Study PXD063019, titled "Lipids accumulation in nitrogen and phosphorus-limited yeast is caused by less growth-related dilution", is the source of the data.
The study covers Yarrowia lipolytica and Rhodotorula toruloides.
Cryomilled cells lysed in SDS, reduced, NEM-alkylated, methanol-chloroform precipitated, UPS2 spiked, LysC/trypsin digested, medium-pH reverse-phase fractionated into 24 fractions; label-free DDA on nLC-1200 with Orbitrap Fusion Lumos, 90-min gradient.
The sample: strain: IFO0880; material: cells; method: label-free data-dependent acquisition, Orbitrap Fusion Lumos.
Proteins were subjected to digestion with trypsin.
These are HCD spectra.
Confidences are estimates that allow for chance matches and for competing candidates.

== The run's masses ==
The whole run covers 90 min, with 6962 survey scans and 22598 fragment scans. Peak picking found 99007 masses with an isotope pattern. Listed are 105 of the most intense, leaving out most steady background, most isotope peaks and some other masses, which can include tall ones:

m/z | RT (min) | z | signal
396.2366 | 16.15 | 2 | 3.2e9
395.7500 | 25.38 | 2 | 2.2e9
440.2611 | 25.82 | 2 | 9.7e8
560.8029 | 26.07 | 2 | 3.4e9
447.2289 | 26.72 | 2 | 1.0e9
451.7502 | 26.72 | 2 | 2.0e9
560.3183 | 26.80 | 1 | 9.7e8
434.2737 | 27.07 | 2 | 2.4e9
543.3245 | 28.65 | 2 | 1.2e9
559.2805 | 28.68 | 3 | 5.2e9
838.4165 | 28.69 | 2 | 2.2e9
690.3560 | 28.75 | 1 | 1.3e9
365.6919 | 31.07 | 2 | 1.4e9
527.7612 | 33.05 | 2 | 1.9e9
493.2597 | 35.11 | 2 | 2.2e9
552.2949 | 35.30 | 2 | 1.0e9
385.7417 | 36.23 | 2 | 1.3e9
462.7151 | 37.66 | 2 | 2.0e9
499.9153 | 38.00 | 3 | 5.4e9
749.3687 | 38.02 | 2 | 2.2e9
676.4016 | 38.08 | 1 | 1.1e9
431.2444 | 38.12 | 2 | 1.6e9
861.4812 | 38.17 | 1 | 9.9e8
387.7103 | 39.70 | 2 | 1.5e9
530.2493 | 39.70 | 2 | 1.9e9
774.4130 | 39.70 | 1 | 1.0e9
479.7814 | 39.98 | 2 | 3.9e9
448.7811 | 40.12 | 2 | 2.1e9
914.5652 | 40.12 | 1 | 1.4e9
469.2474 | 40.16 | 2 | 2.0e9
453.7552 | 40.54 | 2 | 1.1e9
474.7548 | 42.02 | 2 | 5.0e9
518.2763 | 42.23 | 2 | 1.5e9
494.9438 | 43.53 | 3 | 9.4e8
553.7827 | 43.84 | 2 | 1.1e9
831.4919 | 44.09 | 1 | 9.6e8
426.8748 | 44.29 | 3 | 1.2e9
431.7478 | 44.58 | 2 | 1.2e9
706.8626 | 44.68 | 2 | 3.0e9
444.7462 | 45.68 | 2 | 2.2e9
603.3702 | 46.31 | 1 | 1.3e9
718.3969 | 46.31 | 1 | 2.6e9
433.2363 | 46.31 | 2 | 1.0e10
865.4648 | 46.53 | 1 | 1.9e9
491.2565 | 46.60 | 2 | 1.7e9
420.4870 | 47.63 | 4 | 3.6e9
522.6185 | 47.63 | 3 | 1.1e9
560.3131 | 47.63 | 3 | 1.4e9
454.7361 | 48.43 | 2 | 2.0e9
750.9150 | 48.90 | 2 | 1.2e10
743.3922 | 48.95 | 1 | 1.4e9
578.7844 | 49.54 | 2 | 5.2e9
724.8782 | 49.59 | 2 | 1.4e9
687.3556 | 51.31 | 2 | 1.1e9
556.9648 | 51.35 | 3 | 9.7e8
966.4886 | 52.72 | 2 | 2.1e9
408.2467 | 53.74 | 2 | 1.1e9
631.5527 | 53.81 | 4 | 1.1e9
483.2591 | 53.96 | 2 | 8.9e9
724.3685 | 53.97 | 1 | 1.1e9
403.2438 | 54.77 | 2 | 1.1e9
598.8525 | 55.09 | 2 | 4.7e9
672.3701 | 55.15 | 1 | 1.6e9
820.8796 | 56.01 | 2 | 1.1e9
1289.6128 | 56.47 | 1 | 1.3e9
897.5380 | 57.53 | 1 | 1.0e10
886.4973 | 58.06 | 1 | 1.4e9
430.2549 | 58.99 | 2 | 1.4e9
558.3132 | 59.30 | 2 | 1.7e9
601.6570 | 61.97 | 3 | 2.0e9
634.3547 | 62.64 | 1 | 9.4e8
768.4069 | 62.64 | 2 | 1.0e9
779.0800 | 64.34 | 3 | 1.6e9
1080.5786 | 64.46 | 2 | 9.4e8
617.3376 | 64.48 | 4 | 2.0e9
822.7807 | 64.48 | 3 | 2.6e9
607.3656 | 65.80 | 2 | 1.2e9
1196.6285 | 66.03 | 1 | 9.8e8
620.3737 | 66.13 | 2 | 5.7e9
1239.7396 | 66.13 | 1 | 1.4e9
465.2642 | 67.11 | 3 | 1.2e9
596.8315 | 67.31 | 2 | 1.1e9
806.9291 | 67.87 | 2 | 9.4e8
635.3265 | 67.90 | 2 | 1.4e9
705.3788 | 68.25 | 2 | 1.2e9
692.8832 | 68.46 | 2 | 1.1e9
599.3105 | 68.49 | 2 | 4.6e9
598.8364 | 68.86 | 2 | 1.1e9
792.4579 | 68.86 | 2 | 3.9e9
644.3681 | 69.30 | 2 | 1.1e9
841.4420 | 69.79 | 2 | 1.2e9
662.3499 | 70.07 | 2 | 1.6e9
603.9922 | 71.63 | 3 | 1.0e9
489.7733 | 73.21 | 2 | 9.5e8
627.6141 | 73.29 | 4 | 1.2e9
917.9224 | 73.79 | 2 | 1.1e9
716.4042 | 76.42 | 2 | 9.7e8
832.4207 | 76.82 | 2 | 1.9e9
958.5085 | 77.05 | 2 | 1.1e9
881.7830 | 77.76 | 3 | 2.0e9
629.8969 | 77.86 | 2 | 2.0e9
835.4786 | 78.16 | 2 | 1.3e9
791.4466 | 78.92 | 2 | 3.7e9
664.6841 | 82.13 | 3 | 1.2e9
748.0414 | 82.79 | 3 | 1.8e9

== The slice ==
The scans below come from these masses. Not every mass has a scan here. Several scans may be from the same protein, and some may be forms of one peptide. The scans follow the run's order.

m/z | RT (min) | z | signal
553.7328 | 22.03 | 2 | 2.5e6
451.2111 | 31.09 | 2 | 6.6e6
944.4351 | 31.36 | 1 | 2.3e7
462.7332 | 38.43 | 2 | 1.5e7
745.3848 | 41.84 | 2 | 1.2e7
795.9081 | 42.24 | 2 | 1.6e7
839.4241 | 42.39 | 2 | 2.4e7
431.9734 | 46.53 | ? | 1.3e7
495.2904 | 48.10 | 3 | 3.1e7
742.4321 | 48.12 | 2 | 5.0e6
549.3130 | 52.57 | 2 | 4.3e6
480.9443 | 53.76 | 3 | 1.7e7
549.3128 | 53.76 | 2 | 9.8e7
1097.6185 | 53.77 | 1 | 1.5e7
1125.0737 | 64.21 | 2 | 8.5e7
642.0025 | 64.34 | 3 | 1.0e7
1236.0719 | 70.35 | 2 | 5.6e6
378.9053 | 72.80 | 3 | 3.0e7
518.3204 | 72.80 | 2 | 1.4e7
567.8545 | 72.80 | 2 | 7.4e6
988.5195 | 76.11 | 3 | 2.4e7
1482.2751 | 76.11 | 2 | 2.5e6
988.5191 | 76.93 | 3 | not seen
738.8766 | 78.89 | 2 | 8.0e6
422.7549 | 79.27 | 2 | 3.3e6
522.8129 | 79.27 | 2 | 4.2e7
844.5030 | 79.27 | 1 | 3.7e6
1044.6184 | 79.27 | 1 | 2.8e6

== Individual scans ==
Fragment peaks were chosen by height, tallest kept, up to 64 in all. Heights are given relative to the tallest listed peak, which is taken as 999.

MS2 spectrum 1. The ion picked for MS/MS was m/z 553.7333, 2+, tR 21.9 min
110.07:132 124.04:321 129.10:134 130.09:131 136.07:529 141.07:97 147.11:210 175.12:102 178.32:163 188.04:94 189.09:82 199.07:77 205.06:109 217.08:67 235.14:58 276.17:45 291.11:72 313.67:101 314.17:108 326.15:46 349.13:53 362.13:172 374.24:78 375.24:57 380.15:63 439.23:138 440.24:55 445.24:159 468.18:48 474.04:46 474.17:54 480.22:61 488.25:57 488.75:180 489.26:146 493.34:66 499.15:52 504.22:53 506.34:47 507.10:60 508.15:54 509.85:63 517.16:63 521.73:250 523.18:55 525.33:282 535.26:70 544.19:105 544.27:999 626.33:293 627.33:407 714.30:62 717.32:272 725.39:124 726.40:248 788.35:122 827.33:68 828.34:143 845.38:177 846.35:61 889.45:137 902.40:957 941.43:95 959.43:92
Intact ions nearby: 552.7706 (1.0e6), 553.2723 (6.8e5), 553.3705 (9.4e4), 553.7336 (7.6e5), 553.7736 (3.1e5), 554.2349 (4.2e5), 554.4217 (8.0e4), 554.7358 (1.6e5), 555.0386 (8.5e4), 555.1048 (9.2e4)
Annotation: 136.07 Imm-Y, 141.07 b(2)-64, 175.12 y(1), 205.06 b(2), 276.17 y(2), 326.15 b(5)-64, 362.13 internal DYT-18, 380.15 internal DYT, 439.23 y(3), 521.73 parent-64^2+, 717.32 y(5), 788.35 y(6), 828.34 y(7)-17, 845.38 y(7), 902.40 y(8)
Peptide: GM[+15.9949]GGAYDYTR
Estimated confidence: 99%

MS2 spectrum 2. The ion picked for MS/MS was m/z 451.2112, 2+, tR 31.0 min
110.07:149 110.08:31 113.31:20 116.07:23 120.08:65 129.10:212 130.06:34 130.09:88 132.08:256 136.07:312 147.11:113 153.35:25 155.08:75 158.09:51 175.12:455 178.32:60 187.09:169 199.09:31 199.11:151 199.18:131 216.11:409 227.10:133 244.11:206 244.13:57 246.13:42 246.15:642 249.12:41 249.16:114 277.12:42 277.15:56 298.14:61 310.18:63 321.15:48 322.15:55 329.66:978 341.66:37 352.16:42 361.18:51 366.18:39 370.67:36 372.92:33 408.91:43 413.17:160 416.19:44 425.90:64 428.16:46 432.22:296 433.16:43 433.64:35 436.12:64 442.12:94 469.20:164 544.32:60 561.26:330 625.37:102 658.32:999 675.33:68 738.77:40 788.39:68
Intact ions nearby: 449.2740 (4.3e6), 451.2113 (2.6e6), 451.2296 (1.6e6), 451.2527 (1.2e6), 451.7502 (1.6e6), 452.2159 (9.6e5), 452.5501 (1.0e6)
Annotation: 158.09 y(1)-17, 175.12 y(1), 199.11 internal PE-28, 216.11 a(2), 227.10 internal PE, 244.11 b(2), 246.15 y(2), 298.14 internal PEA, 321.15 y(6)-17^2+, 329.66 y(6)^2+, 361.18 y(3), 413.17 internal PEAD, 432.22 y(4), 561.26 y(5), 658.32 y(6)
Peptide: GWPEADAR
Estimated confidence: 98%

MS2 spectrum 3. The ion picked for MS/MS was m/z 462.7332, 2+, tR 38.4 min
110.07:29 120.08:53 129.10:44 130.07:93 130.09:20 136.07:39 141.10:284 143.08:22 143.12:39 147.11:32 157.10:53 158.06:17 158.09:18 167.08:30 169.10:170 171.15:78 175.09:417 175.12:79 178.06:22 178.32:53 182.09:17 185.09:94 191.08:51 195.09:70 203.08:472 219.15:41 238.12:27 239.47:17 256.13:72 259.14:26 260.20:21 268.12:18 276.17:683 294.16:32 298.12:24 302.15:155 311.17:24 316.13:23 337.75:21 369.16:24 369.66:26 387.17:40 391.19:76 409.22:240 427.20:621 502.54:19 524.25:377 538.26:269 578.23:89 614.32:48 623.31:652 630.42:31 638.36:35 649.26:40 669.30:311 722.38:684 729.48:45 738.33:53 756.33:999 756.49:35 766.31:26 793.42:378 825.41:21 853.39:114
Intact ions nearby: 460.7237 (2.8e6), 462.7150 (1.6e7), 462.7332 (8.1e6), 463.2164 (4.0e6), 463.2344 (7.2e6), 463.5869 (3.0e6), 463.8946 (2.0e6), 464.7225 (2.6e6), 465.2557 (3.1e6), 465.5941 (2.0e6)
Annotation: 136.07 Imm-Y, 158.09 y(1)-17, 175.09 a(2), 175.12 y(1), 203.08 b(2), 302.15 b(3), 409.22 y(3), 524.25 y(4), 623.31 y(5), 722.38 y(6), 793.42 y(7)
Peptide: MAVVDAYR
Estimated confidence: 99%
Probable co-eluting peptide: APSMFDTR, 2+, precursor 462.72. Ions: 169.10 b(2), 256.13 b(3), 276.17 y(2), 387.17 b(4), 391.19 y(3), 538.26 y(4), 669.30 y(5), 756.33 y(6), 853.39 y(7)

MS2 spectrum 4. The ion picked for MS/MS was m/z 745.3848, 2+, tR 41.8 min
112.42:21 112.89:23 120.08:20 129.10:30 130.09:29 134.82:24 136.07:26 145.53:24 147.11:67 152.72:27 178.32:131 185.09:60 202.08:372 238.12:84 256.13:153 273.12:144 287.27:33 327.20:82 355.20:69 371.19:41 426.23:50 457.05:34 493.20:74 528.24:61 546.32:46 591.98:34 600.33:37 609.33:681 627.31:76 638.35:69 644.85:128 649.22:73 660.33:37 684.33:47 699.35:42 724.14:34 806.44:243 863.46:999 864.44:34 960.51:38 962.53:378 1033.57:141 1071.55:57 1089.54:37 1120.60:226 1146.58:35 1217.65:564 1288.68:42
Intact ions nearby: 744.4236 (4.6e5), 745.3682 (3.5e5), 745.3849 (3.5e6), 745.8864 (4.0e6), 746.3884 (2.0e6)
Annotation: 129.10 y(1)-18, 130.09 y(1)-17, 136.07 Imm-Y, 147.11 y(1), 185.09 internal PS, 202.08 b(2), 238.12 internal APS-18, 256.13 internal APS, 273.12 b(3), 355.20 internal PSAV, 528.24 b(6), 546.32 y(5), 600.33 y(12)-18^2+, 609.33 y(12)^2+, 627.31 b(7), 644.85 y(13)^2+, 660.33 internal PYSQAI, 684.33 b(8), 806.44 y(7), 863.46 y(8), 962.53 y(9), 1033.57 y(10), 1120.60 y(11), 1217.65 y(12), 1288.68 y(13)
Peptide: SNAPSAVGPYSQAIK
Estimated confidence: 99%

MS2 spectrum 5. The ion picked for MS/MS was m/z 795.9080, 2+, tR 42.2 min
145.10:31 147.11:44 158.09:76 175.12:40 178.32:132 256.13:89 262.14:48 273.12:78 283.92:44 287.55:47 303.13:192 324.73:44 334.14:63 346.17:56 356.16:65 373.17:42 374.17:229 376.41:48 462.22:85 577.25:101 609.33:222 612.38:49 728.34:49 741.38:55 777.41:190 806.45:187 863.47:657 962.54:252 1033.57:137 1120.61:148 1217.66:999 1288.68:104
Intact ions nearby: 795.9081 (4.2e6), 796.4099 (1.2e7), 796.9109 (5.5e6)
Compared with scan 4, the neutral mass is about 101.05 Da heavier. The peaks in common include scan 4's y(7), y(8), y(9), y(10), y(11), y(12), y(12)^2+ and y(13). Shifted by that mass: scan 4's b(2) to 303.13 (b(3) here), b(3) to 374.17 (b(4) here).
Annotation: 147.11 y(1), 256.13 internal APS, 273.12 internal SNA, 303.13 b(3), 346.17 a(4), 356.16 b(4)-18, 374.17 b(4), 609.33 y(12)^2+, 806.45 y(7), 863.47 y(8), 962.54 y(9), 1033.57 y(10), 1120.61 y(11), 1217.66 y(12), 1288.68 y(13)
Peptide: TSNAPSAVGPYSQAIK
Estimated confidence: 99%

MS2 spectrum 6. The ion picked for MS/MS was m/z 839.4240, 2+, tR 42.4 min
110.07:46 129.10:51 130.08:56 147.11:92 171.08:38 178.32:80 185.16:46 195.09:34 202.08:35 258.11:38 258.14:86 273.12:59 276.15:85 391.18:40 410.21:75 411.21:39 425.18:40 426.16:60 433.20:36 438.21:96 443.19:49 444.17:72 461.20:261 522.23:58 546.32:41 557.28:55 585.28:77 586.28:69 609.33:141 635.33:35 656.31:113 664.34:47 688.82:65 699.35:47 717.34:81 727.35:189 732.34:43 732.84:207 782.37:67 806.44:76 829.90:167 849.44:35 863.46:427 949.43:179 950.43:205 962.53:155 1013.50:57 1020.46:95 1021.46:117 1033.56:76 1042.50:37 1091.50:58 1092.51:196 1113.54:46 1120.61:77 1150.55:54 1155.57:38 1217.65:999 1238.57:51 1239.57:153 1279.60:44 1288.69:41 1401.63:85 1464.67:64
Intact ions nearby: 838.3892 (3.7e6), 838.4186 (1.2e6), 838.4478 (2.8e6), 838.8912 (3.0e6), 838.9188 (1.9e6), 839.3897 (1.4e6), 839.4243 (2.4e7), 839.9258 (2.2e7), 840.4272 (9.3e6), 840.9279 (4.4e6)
Compared with scan 5, this peptide measures about 87.03 Da heavier. Shared peaks include scan 5's y(7), y(8), y(9), y(10), y(11), y(12), y(12)^2+ and y(13). Shifted by that mass: that scan's b(4) to 461.20 (b(5) here).
Annotation: 129.10 y(1)-18, 130.08 y(1)-17, 147.11 y(1), 171.08 b(2)-18, 202.08 internal SN, 258.11 b(3)-18, 258.14 internal SAV, 273.12 internal SNA, 433.20 a(5), 443.19 b(5)-18, 444.17 b(5)-17, 461.20 b(5), 546.32 y(5), 609.33 y(12)^2+, 806.44 y(7), 863.46 y(8), 962.53 y(9), 1033.56 y(10), 1120.61 y(11), 1217.65 y(12), 1288.69 y(13), 1401.63 b(15)-17
Peptide: STSNAPSAVGPYSQAIK
Estimated confidence: 99%

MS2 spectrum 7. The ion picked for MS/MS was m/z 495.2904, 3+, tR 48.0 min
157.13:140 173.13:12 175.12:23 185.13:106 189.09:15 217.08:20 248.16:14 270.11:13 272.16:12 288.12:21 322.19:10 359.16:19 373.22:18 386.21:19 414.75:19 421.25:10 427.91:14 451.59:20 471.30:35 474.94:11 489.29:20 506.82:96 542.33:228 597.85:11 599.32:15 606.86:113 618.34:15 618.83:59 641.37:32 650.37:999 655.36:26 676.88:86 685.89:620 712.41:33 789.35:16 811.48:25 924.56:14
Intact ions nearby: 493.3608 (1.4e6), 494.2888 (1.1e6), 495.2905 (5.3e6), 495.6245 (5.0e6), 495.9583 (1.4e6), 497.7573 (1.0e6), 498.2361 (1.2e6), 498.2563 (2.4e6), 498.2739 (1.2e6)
Annotation: 157.13 a(2), 175.12 y(1), 185.13 b(2), 189.09 internal SE-28, 217.08 internal SE, 270.11 internal ASE-18, 272.16 b(3), 288.12 internal ASE, 359.16 internal ASEA, 373.22 y(3), 414.75 y(7)^2+, 471.30 y(8)^2+, 489.29 parent-18^3+, 506.82 y(9)^2+, 542.33 y(10)^2+, 597.85 y(11)-18^2+, 599.32 y(5)-17, 606.86 y(11)^2+, 641.37 y(12)-18^2+, 650.37 y(12)^2+, 676.88 y(13)-18^2+, 685.89 y(13)^2+, 712.41 y(6)-17, 811.48 y(7)-17, 924.56 y(8)-17
Peptide: IASEAALVLSRPTR
Estimated confidence: 99%

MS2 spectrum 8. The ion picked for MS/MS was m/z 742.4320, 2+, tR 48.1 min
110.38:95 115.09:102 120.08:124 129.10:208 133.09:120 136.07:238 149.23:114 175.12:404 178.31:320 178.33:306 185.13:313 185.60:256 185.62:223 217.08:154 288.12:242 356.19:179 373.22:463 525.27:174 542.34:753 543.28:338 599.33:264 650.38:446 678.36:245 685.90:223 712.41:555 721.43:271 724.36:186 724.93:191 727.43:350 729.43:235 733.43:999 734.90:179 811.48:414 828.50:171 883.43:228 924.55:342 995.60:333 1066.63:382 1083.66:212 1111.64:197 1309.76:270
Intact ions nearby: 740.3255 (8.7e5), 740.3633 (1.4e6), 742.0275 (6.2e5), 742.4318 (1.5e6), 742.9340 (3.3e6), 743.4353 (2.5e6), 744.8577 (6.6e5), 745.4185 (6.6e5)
The same neutral mass as scan 7, in a different charge state and at about the same time. Shared peaks include scan 7's b(2), y(1), y(3), y(10)^2+, y(12)^2+ and y(13)^2+.
Annotation: 175.12 y(1), 185.13 b(2), 217.08 internal SE, 288.12 internal ASE, 356.19 y(3)-17, 373.22 y(3), 525.27 b(6)-18, 542.34 y(10)^2+, 543.28 b(6), 599.33 y(5)-17, 650.38 y(12)^2+, 685.90 y(13)^2+, 712.41 y(6)-17, 729.43 y(6), 733.43 parent-18^2+, 811.48 y(7)-17, 828.50 y(7), 924.55 y(8)-17, 995.60 y(9)-17, 1066.63 y(10)-17, 1083.66 y(10), 1111.64 b(11), 1309.76 b(13)
Peptide: IASEAALVLSRPTR
Estimated confidence: 99%

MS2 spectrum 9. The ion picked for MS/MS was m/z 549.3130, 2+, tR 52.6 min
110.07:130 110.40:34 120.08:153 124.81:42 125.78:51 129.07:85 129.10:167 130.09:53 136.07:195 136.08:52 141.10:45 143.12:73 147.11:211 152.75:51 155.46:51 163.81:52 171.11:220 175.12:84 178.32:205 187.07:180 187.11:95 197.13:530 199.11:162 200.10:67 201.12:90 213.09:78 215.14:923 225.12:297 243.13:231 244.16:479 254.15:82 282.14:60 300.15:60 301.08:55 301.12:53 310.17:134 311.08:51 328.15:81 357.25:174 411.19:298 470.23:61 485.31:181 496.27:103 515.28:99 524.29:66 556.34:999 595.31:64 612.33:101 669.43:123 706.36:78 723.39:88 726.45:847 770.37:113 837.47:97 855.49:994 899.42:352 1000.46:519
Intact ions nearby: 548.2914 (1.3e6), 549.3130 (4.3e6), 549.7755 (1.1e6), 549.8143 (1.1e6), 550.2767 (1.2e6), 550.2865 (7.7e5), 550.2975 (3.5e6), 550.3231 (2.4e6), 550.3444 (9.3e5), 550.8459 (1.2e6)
Annotation: 129.10 y(1)-18, 130.09 y(1)-17, 143.12 internal GI-28, 147.11 y(1), 171.11 internal GI, 187.07 internal EG, 200.10 internal AQ, 215.14 a(2), 225.12 b(2)-18, 243.13 b(2), 244.16 y(2), 282.14 internal IEG-18, 300.15 internal IEG, 357.25 y(3), 411.19 b(4)-18, 485.31 y(4), 556.34 y(5), 595.31 b(6)-18, 669.43 y(6), 726.45 y(7), 837.47 y(8)-18, 855.49 y(8)
Peptide: EIEGIAQLPK
Estimated confidence: 99%

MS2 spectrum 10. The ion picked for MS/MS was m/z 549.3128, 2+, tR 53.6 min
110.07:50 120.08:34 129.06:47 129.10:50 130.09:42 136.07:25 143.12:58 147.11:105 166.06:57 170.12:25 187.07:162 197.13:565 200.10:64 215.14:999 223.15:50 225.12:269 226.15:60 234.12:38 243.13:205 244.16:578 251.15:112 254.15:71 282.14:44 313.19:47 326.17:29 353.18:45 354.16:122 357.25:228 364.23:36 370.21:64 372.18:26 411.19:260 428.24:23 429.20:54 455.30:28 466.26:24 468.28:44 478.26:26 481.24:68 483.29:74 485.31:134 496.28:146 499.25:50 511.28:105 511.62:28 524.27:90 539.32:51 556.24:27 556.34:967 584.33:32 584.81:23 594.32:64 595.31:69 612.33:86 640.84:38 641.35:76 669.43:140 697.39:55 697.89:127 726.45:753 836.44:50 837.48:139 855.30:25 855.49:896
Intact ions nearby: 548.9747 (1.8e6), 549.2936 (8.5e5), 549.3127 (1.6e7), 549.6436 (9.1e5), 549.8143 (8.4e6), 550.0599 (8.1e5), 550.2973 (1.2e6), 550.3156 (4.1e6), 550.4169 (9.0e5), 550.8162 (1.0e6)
Same precursor as scan 9. The peaks in common include scan 9's y(1), y(2), y(3), y(4), y(5), y(6), y(7) and y(8).
Annotation: 129.10 y(1)-18, 130.09 y(1)-17, 147.11 y(1), 187.07 internal EG, 200.10 internal AQ, 215.14 a(2), 225.12 b(2)-18, 226.15 y(2)-18, 243.13 b(2), 244.16 y(2), 313.19 internal IAQ, 354.16 b(3)-18, 357.25 y(3), 370.21 internal GIAQ, 372.18 b(3), 411.19 b(4)-18, 429.20 b(4), 468.28 y(4)-17, 485.31 y(4), 524.27 b(5)-18, 539.32 y(5)-17, 556.34 y(5), 595.31 b(6)-18, 669.43 y(6), 726.45 y(7), 837.48 y(8)-18, 855.49 y(8)
Peptide: EIEGIAQLPK
Estimated confidence: 99%

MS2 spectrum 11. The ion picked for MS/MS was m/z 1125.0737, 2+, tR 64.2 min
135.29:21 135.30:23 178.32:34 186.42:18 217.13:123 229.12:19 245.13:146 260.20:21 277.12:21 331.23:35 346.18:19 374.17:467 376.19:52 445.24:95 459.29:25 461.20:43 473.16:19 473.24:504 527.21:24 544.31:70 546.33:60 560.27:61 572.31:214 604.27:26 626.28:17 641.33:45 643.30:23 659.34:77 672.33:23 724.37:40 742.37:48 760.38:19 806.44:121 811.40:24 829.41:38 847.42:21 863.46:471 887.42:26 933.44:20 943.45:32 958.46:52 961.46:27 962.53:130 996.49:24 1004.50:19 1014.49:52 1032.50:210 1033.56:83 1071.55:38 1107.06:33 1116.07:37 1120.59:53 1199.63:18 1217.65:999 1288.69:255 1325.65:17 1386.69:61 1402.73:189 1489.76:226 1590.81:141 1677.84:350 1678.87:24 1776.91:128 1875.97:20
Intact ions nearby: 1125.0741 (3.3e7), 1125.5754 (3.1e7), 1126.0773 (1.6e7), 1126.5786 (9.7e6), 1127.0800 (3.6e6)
Compared with scan 6, this peptide measures about 571.30 Da heavier. Recurring here: scan 6's y(5), y(7), y(8), y(9), y(10), y(11), y(12) and y(13). Shifted by that mass: that scan's b(5) to 1032.50 (b(10) here).
Annotation: 217.13 a(2), 229.12 internal EV, 245.13 b(2), 260.20 y(2), 277.12 internal FE, 331.23 y(3), 346.18 a(3), 374.17 b(3), 376.19 internal FEV, 445.24 a(4), 459.29 y(4), 473.24 b(4), 544.31 a(5), 546.33 y(5), 572.31 b(5), 641.33 b(6)-18, 659.34 b(6), 742.37 b(7)-18, 806.44 y(7), 829.41 b(8)-18, 847.42 b(8), 863.46 y(8), 943.45 b(9)-18, 961.46 b(9), 962.53 y(9), 1004.50 a(10), 1014.49 b(10)-18, 1032.50 b(10), 1033.56 y(10), 1116.07 parent-18^2+, 1120.59 y(11), 1217.65 y(12), 1288.69 y(13), 1386.69 b(14), 1402.73 y(14), 1489.76 y(15), 1590.81 y(16), 1677.84 y(17), 1776.91 y(18), 1875.97 y(19)
Peptide: PFEVVSTSNAPSAVGPYSQAIK
Estimated confidence: 99%

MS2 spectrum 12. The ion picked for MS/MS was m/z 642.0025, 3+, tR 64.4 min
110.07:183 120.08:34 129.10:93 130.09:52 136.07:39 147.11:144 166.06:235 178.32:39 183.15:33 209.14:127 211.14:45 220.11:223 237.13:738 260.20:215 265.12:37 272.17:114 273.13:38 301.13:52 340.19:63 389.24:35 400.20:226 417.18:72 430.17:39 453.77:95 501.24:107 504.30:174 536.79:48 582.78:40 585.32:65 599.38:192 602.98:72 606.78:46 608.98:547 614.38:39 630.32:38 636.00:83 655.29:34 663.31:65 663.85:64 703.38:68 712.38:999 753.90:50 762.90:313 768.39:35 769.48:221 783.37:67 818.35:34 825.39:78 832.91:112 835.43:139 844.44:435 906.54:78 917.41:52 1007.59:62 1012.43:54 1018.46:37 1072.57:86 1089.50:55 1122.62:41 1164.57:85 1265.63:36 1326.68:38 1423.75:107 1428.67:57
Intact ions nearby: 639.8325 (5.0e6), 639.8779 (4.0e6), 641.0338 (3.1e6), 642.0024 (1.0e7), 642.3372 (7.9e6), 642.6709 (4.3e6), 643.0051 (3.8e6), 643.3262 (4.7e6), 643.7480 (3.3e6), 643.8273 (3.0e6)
Annotation: 110.07 Imm-H, 120.08 Imm-F, 129.10 y(1)-18, 130.09 y(1)-17, 136.07 Imm-Y, 147.11 y(1), 183.15 internal LP-28, 209.14 a(2), 211.14 internal LP, 237.13 b(2), 260.20 y(2), 265.12 internal YT, 273.13 internal HY-28, 301.13 internal HY, 340.19 internal PLE, 389.24 y(3), 400.20 b(3), 417.18 internal PGFD, 453.77 y(8)^2+, 501.24 b(4), 504.30 y(9)^2+, 599.38 y(5), 606.78 b(11)^2+, 608.98 y(16)^3+, 636.00 parent-18^3+, 663.31 b(12)^2+, 703.38 y(13)-18^2+, 712.38 y(13)^2+, 753.90 y(14)-18^2+, 762.90 y(14)^2+, 768.39 b(14)^2+, 769.48 y(7), 832.91 b(15)^2+, 835.43 y(15)-18^2+, 844.44 y(15)^2+, 906.54 y(8), 917.41 b(8), 1007.59 y(9), 1018.46 b(9), 1122.62 y(10), 1423.75 y(13)
Peptide: VHYTPGFDTHGLPLELK
Estimated confidence: 99%

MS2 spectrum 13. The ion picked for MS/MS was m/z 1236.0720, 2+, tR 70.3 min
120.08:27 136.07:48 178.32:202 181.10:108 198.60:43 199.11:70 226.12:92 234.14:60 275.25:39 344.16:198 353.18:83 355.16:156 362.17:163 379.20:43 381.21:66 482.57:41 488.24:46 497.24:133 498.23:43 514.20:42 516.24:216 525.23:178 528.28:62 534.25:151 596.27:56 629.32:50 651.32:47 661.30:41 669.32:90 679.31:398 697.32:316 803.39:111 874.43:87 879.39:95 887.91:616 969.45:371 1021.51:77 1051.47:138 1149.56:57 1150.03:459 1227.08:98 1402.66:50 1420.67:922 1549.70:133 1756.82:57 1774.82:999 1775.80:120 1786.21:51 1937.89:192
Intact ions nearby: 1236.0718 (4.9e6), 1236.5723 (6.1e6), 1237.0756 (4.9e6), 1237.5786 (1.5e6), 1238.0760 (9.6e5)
Annotation: 120.08 Imm-F, 136.07 Imm-Y, 181.10 internal TP-18, 199.11 internal TP, 226.12 internal PQ, 234.14 y(2), 344.16 internal PTY-18, 353.18 b(4)-18, 355.16 internal PQE, 362.17 internal PTY, 381.21 y(3), 516.24 b(5)-18, 525.23 internal PTYY, 528.28 y(4), 534.25 b(5), 629.32 y(5), 669.32 a(6), 679.31 b(6)-18, 697.32 b(6), 803.39 y(7), 874.43 y(8), 887.91 y(16)^2+, 969.45 y(17)^2+, 1051.47 b(9), 1149.56 y(10), 1150.03 y(20)^2+, 1402.66 y(13)-18, 1420.67 y(13), 1549.70 y(14), 1756.82 y(16)-18, 1774.82 y(16), 1937.89 y(17)
Peptide: ATPTYYPQEPSSQFASSTFFSK
Estimated confidence: 99%

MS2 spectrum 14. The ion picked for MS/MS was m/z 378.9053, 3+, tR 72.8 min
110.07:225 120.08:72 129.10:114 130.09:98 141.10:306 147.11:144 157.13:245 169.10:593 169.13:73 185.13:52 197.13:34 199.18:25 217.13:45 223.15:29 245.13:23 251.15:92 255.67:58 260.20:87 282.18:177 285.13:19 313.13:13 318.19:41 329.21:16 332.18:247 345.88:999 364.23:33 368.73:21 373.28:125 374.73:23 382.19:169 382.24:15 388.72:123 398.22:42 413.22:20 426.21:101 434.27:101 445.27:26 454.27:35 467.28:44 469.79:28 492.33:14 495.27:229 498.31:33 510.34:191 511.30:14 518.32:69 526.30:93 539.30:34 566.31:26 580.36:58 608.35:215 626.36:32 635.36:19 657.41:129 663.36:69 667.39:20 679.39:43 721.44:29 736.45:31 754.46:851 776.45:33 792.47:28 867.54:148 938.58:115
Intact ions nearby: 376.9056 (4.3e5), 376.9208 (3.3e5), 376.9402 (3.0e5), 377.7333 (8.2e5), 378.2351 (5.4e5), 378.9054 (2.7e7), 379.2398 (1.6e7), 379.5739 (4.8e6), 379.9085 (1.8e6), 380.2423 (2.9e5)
Annotation: 110.07 Imm-H, 120.08 Imm-F, 129.10 y(1)-18, 130.09 y(1)-17, 147.11 y(1), 169.13 a(2), 197.13 b(2), 255.67 y(4)^2+, 260.20 y(2), 282.18 internal PAL, 329.21 y(5)^2+, 345.88 y(9)^3+, 364.23 internal HLL, 373.28 y(3), 382.19 internal PFH, 398.22 internal FHL, 434.27 y(7)^2+, 469.79 y(8)^2+, 492.33 y(4)-18, 495.27 internal LPFH, 510.34 y(4), 511.30 internal FHLL, 518.32 y(9)^2+, 526.30 internal PALPF, 608.35 internal PFHLL, 657.41 y(5), 663.36 internal PALPFH, 754.46 y(6), 867.54 y(7), 938.58 y(8)
Peptide: VPALPFHLLK
Estimated confidence: 99%

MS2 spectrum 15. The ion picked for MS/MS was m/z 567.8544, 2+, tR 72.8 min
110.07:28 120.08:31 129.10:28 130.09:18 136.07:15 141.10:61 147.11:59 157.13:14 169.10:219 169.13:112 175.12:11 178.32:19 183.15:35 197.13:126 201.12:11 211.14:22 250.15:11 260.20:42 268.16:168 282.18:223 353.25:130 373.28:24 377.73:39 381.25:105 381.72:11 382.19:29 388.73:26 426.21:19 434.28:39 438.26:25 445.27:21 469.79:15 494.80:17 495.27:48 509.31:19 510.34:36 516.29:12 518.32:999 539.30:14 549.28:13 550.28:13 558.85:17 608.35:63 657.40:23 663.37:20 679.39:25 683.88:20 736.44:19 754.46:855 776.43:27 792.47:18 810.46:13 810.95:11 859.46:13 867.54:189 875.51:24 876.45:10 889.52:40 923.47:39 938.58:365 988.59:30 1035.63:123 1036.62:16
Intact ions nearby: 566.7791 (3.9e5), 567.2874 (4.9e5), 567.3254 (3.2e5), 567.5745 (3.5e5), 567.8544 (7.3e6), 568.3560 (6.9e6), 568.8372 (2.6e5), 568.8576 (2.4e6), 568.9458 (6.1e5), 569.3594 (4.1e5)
Same neutral mass as scan 14, in a different charge state and at about the same time. The peaks in common include that scan's y(4), y(5), y(6), y(7), y(7)^2+, y(8), y(8)^2+ and y(9)^2+.
Annotation: 110.07 Imm-H, 120.08 Imm-F, 129.10 y(1)-18, 130.09 y(1)-17, 141.10 internal PA-28, 147.11 y(1), 169.10 internal PA, 169.13 a(2), 183.15 internal LP-28, 197.13 b(2), 211.14 internal LP, 250.15 b(3)-18, 260.20 y(2), 268.16 b(3), 282.18 internal PAL, 353.25 a(4), 373.28 y(3), 377.73 y(6)^2+, 381.25 b(4), 381.72 b(7)^2+, 382.19 internal PFH, 434.28 y(7)^2+, 438.26 b(8)^2+, 469.79 y(8)^2+, 494.80 b(9)^2+, 495.27 internal LPFH, 510.34 y(4), 518.32 y(9)^2+, 558.85 parent-18^2+, 608.35 internal PFHLL, 657.40 y(5), 754.46 y(6), 867.54 y(7), 875.51 b(8), 938.58 y(8), 988.59 b(9), 1035.63 y(9)
Peptide: VPALPFHLLK
Estimated confidence: 99%

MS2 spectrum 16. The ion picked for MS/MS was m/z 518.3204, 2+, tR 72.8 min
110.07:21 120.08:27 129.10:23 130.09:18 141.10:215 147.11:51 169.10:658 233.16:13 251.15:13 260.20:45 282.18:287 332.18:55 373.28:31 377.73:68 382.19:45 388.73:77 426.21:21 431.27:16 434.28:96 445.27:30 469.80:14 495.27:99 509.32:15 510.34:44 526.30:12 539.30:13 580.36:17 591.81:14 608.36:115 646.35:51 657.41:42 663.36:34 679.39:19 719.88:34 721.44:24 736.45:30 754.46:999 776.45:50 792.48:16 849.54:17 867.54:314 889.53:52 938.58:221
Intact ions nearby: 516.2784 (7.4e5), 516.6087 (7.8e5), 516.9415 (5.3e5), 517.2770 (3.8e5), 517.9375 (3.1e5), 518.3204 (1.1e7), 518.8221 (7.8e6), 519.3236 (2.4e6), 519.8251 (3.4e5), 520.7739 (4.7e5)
Compared with scan 14, the neutral mass is about 99.07 Da lighter. The two peak together, so the shorter may have broken off the longer in the ion source. Shared peaks include scan 14's y(3), y(4), y(5), y(6), y(7), y(7)^2+, y(8) and y(8)^2+.
Annotation: 110.07 Imm-H, 120.08 Imm-F, 129.10 y(1)-18, 130.09 y(1)-17, 141.10 a(2), 147.11 y(1), 169.10 b(2), 251.15 internal HL, 260.20 y(2), 282.18 b(3), 332.18 b(6)^2+, 373.28 y(3), 377.73 y(6)^2+, 382.19 internal PFH, 388.73 b(7)^2+, 434.28 y(7)^2+, 445.27 b(8)^2+, 469.80 y(8)^2+, 495.27 internal LPFH, 509.32 parent-18^2+, 510.34 y(4), 526.30 b(5), 608.36 internal PFHLL, 657.41 y(5), 663.36 b(6), 754.46 y(6), 776.45 b(7), 867.54 y(7), 889.53 b(8), 938.58 y(8)
Peptide: PALPFHLLK
Estimated confidence: 99%

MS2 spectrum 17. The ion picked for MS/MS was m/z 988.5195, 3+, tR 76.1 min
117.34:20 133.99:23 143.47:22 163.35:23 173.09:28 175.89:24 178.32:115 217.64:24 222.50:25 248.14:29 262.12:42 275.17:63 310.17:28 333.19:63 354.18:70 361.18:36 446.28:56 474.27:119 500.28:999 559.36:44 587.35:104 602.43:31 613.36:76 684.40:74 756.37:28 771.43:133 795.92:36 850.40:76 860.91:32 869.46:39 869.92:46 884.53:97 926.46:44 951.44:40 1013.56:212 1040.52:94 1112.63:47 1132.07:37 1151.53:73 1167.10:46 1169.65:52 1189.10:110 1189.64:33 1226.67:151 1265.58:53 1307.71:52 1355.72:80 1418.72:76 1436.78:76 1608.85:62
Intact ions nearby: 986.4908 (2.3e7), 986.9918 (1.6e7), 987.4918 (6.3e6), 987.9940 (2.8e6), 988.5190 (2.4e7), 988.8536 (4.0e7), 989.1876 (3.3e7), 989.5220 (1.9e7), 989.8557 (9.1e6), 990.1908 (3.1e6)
Annotation: 173.09 internal TA, 262.12 b(3), 275.17 y(2), 333.19 a(4), 354.18 internal PQQ, 361.18 b(4), 446.28 a(5), 474.27 b(5), 500.28 y(4), 559.36 a(6), 587.35 b(6), 613.36 y(5), 684.40 b(7), 771.43 y(7), 795.92 b(16)-18^2+, 884.53 y(8), 926.46 b(19)^2+, 1013.56 y(9), 1040.52 b(21)^2+, 1112.63 y(10), 1132.07 b(23)-17^2+, 1167.10 b(24)-18^2+, 1169.65 y(11), 1189.10 y(23)^2+, 1226.67 y(12), 1307.71 b(13), 1355.72 y(13), 1608.85 b(16)
Peptide: GFGVLIPTHGSQLETAEGGVELSAIPQQK
Estimated confidence: 99%

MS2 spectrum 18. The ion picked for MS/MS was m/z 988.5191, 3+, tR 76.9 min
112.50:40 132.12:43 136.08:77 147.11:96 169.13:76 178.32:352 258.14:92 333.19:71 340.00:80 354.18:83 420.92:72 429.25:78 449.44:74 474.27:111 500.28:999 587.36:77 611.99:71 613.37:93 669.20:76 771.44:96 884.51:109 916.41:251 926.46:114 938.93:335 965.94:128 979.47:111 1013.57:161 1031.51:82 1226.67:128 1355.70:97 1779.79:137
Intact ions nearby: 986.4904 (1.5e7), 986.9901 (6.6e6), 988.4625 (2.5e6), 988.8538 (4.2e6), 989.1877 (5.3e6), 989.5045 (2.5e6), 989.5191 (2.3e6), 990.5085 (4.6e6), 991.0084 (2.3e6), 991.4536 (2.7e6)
The same precursor as scan 17. Shared peaks include that scan's b(19)^2+, y(4), y(5), y(7), y(8), y(9), y(12) and y(13).
Annotation: 147.11 y(1), 258.14 y(2)-17, 354.18 internal PQQ, 474.27 b(5), 500.28 y(4), 587.36 b(6), 613.37 y(5), 771.44 y(7), 884.51 y(8), 926.46 b(19)^2+, 1013.57 y(9), 1031.51 b(21)-18^2+, 1226.67 y(12), 1355.70 y(13)
Peptide: GFGVLIPTHGSQLETAEGGVELSAIPQQK
Estimated confidence: 90%

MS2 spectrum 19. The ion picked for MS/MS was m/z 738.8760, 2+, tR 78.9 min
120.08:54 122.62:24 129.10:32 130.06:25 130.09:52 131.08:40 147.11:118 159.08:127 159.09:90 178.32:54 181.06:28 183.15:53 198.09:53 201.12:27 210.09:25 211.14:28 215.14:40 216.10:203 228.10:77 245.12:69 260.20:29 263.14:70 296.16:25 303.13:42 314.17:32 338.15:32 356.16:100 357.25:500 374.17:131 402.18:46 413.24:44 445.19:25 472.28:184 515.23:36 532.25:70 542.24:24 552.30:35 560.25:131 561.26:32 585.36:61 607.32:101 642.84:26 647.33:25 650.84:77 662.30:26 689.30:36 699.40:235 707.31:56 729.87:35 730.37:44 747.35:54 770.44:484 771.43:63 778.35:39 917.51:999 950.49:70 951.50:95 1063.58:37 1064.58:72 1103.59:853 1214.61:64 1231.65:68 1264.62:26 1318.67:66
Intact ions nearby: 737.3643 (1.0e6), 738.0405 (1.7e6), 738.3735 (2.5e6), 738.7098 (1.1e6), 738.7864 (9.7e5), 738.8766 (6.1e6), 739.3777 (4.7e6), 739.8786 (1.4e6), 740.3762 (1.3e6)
Annotation: 120.08 Imm-F, 129.10 y(1)-18, 130.09 y(1)-17, 131.08 a(2), 147.11 y(1), 159.08 b(2), 159.09 Imm-W, 183.15 internal PI-28, 198.09 internal SQ-18, 211.14 internal PI, 216.10 internal SQ, 228.10 b(3)-18, 260.20 y(2), 303.13 internal SSQ, 356.16 b(4)-18, 357.25 y(3), 374.17 b(4), 402.18 internal SQW, 472.28 y(4), 532.25 a(5), 542.24 b(5)-18, 552.30 y(9)^2+, 560.25 b(5), 585.36 y(5), 607.32 y(10)-18^2+, 650.84 y(11)-18^2+, 689.30 b(6)-18, 699.40 y(6), 707.31 b(6), 729.87 parent-18^2+, 730.37 parent-17^2+, 770.44 y(7), 778.35 b(7), 917.51 y(8), 1103.59 y(9), 1214.61 y(10)-17, 1231.65 y(10), 1318.67 y(11)
Peptide: ASSQWFANLDPIK
Estimated confidence: 99%

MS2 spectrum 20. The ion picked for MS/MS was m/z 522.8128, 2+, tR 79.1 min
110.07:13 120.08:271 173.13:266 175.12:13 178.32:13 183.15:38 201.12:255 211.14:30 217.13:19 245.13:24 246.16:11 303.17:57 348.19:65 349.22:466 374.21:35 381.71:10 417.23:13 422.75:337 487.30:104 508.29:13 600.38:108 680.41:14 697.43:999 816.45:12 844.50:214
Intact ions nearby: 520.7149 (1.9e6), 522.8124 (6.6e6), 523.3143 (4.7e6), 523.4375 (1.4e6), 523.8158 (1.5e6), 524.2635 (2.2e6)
Annotation: 120.08 Imm-F, 173.13 a(2), 175.12 y(1), 183.15 internal PL-28, 201.12 b(2), 211.14 internal PL, 217.13 internal FP-28, 245.13 internal FP, 246.16 y(2), 348.19 b(3), 349.22 y(6)^2+, 374.21 y(3), 422.75 y(7)^2+, 487.30 y(4), 600.38 y(5), 680.41 y(6)-17, 697.43 y(6), 844.50 y(7)
Peptide: SLFPLLQAR
Estimated confidence: 99%

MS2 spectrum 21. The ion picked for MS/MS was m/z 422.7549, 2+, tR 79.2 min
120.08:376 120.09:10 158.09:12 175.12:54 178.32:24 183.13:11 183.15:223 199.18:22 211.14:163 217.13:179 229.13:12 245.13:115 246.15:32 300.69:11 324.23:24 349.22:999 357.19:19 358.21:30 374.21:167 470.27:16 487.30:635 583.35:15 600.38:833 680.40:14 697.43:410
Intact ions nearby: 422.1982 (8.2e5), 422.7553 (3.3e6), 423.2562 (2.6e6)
Against scan 20, the neutral mass is about 200.12 Da lighter. The two peak together, so the shorter may have broken off the longer in the ion source. The peaks in common include that scan's y(1), y(2), y(3), y(4), y(5), y(6) and y(6)^2+.
Annotation: 120.08 Imm-F, 158.09 y(1)-17, 175.12 y(1), 183.15 internal PL-28, 211.14 internal PL, 217.13 a(2), 229.13 y(2)-17, 245.13 b(2), 246.15 y(2), 300.69 y(5)^2+, 324.23 internal PLL, 349.22 y(6)^2+, 357.19 y(3)-17, 358.21 b(3), 374.21 y(3), 470.27 y(4)-17, 487.30 y(4), 583.35 y(5)-17, 600.38 y(5), 680.40 y(6)-17, 697.43 y(6)
Peptide: FPLLQAR
Estimated confidence: 99%

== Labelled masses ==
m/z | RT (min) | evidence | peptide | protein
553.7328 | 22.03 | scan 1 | GM[+15.9949]GGAYDYTR | Cystathionine beta-lyase (A0A0K3C736)
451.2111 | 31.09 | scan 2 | GWPEADAR | isoleucine--tRNA ligase (A0A0K3CHQ3)
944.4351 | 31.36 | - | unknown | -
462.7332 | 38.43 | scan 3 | MAVVDAYR | BY PROTMAP: gi|472584498|gb|EMS22092.1| MFS transporter, siderophore-iron:H+ symporter [Rhodosporidium toruloides NP11] gi|647395161|emb|CDR36381.1| RHTO0S02e01376g1_1 [Rhodosporidium toruloides] (A0A0K3CP58)
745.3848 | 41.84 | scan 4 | SNAPSAVGPYSQAIK | RHTO0S09e04808g1_1 (A0A061B9C0)
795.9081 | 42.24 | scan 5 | TSNAPSAVGPYSQAIK | RHTO0S09e04808g1_1 (A0A061B9C0)
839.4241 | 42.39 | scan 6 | STSNAPSAVGPYSQAIK | RHTO0S09e04808g1_1 (A0A061B9C0)
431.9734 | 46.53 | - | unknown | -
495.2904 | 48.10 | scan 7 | IASEAALVLSRPTR | isoleucine--tRNA ligase (A0A0K3CHQ3)
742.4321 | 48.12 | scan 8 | IASEAALVLSRPTR | isoleucine--tRNA ligase (A0A0K3CHQ3)
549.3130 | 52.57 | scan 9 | EIEGIAQLPK | RHTO0S09e04808g1_1 (A0A061B9C0)
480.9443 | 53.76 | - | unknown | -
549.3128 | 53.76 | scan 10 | EIEGIAQLPK | RHTO0S09e04808g1_1 (A0A061B9C0)
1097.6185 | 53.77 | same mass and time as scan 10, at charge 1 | EIEGIAQLPK | RHTO0S09e04808g1_1 (A0A061B9C0)
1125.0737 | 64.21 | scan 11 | PFEVVSTSNAPSAVGPYSQAIK | RHTO0S09e04808g1_1 (A0A061B9C0)
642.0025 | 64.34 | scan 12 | VHYTPGFDTHGLPLELK | isoleucine--tRNA ligase (A0A0K3CHQ3)
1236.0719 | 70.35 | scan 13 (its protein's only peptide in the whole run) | ATPTYYPQEPSSQFASSTFFSK | General negative regulator of transcription subunit (A0A0K3CKE2) (rests on one peptide)
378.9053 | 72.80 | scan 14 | VPALPFHLLK | BY PROTMAP: gi|472584498|gb|EMS22092.1| MFS transporter, siderophore-iron:H+ symporter [Rhodosporidium toruloides NP11] gi|647395161|emb|CDR36381.1| RHTO0S02e01376g1_1 [Rhodosporidium toruloides] (A0A0K3CP58)
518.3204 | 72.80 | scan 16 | PALPFHLLK | BY PROTMAP: gi|472584498|gb|EMS22092.1| MFS transporter, siderophore-iron:H+ symporter [Rhodosporidium toruloides NP11] gi|647395161|emb|CDR36381.1| RHTO0S02e01376g1_1 [Rhodosporidium toruloides] (A0A0K3CP58)
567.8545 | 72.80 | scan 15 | VPALPFHLLK | BY PROTMAP: gi|472584498|gb|EMS22092.1| MFS transporter, siderophore-iron:H+ symporter [Rhodosporidium toruloides NP11] gi|647395161|emb|CDR36381.1| RHTO0S02e01376g1_1 [Rhodosporidium toruloides] (A0A0K3CP58)
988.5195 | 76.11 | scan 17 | GFGVLIPTHGSQLETAEGGVELSAIPQQK | Cystathionine beta-lyase (A0A0K3C736)
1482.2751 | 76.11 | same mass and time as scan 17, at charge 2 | GFGVLIPTHGSQLETAEGGVELSAIPQQK | Cystathionine beta-lyase (A0A0K3C736)
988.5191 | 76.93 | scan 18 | GFGVLIPTHGSQLETAEGGVELSAIPQQK | Cystathionine beta-lyase (A0A0K3C736)
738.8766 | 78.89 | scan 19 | ASSQWFANLDPIK | isoleucine--tRNA ligase (A0A0K3CHQ3)
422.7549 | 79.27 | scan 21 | FPLLQAR | Uncharacterized protein (A0A0K3CMG3)
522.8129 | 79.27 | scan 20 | SLFPLLQAR | Uncharacterized protein (A0A0K3CMG3)
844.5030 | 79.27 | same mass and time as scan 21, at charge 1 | FPLLQAR | Uncharacterized protein (A0A0K3CMG3)
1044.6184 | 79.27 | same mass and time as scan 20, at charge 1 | SLFPLLQAR | Uncharacterized protein (A0A0K3CMG3)

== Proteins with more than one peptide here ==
- Scans 1, 17 and 18: 2 peptides of Cystathionine beta-lyase (FGENESH: predicted gene_1.343, A0A0K3C736). These scans cover residues 67-76 and 845-873 of its 2165 residues.
- Scans 2, 7, 8, 12 and 19: 4 peptides of isoleucine--tRNA ligase (FGENESH: predicted gene_7.413, A0A0K3CHQ3). These scans cover residues 134-150, 498-510, 910-917 and 953-966 of its 1081 residues.
- Scans 3, 14, 15 and 16: 3 peptides of BY PROTMAP: gi|472584498|gb|EMS22092.1| MFS transporter, siderophore-iron:H+ symporter [Rhodosporidium toruloides NP11] gi|647395161|emb|CDR36381.1| RHTO0S02e01376g1_1 [Rhodosporidium toruloides] (FGENESH: predicted gene_17.118, A0A0K3CP58). These scans cover residues 339-348 and 548-555 of its 605 residues.
- Scans 4, 5, 6, 9, 10 and 11: 5 peptides of RHTO0S09e04808g1_1 (RHTO0S_09e04808g, A0A061B9C0). These scans cover residues 2-23 and 119-128 of its 128 residues.
- Scans 20 and 21: 2 peptides of Uncharacterized protein (FGENESH: predicted gene_8.72, A0A0K3CMG3). These scans cover residues 174-182 of its 396 residues.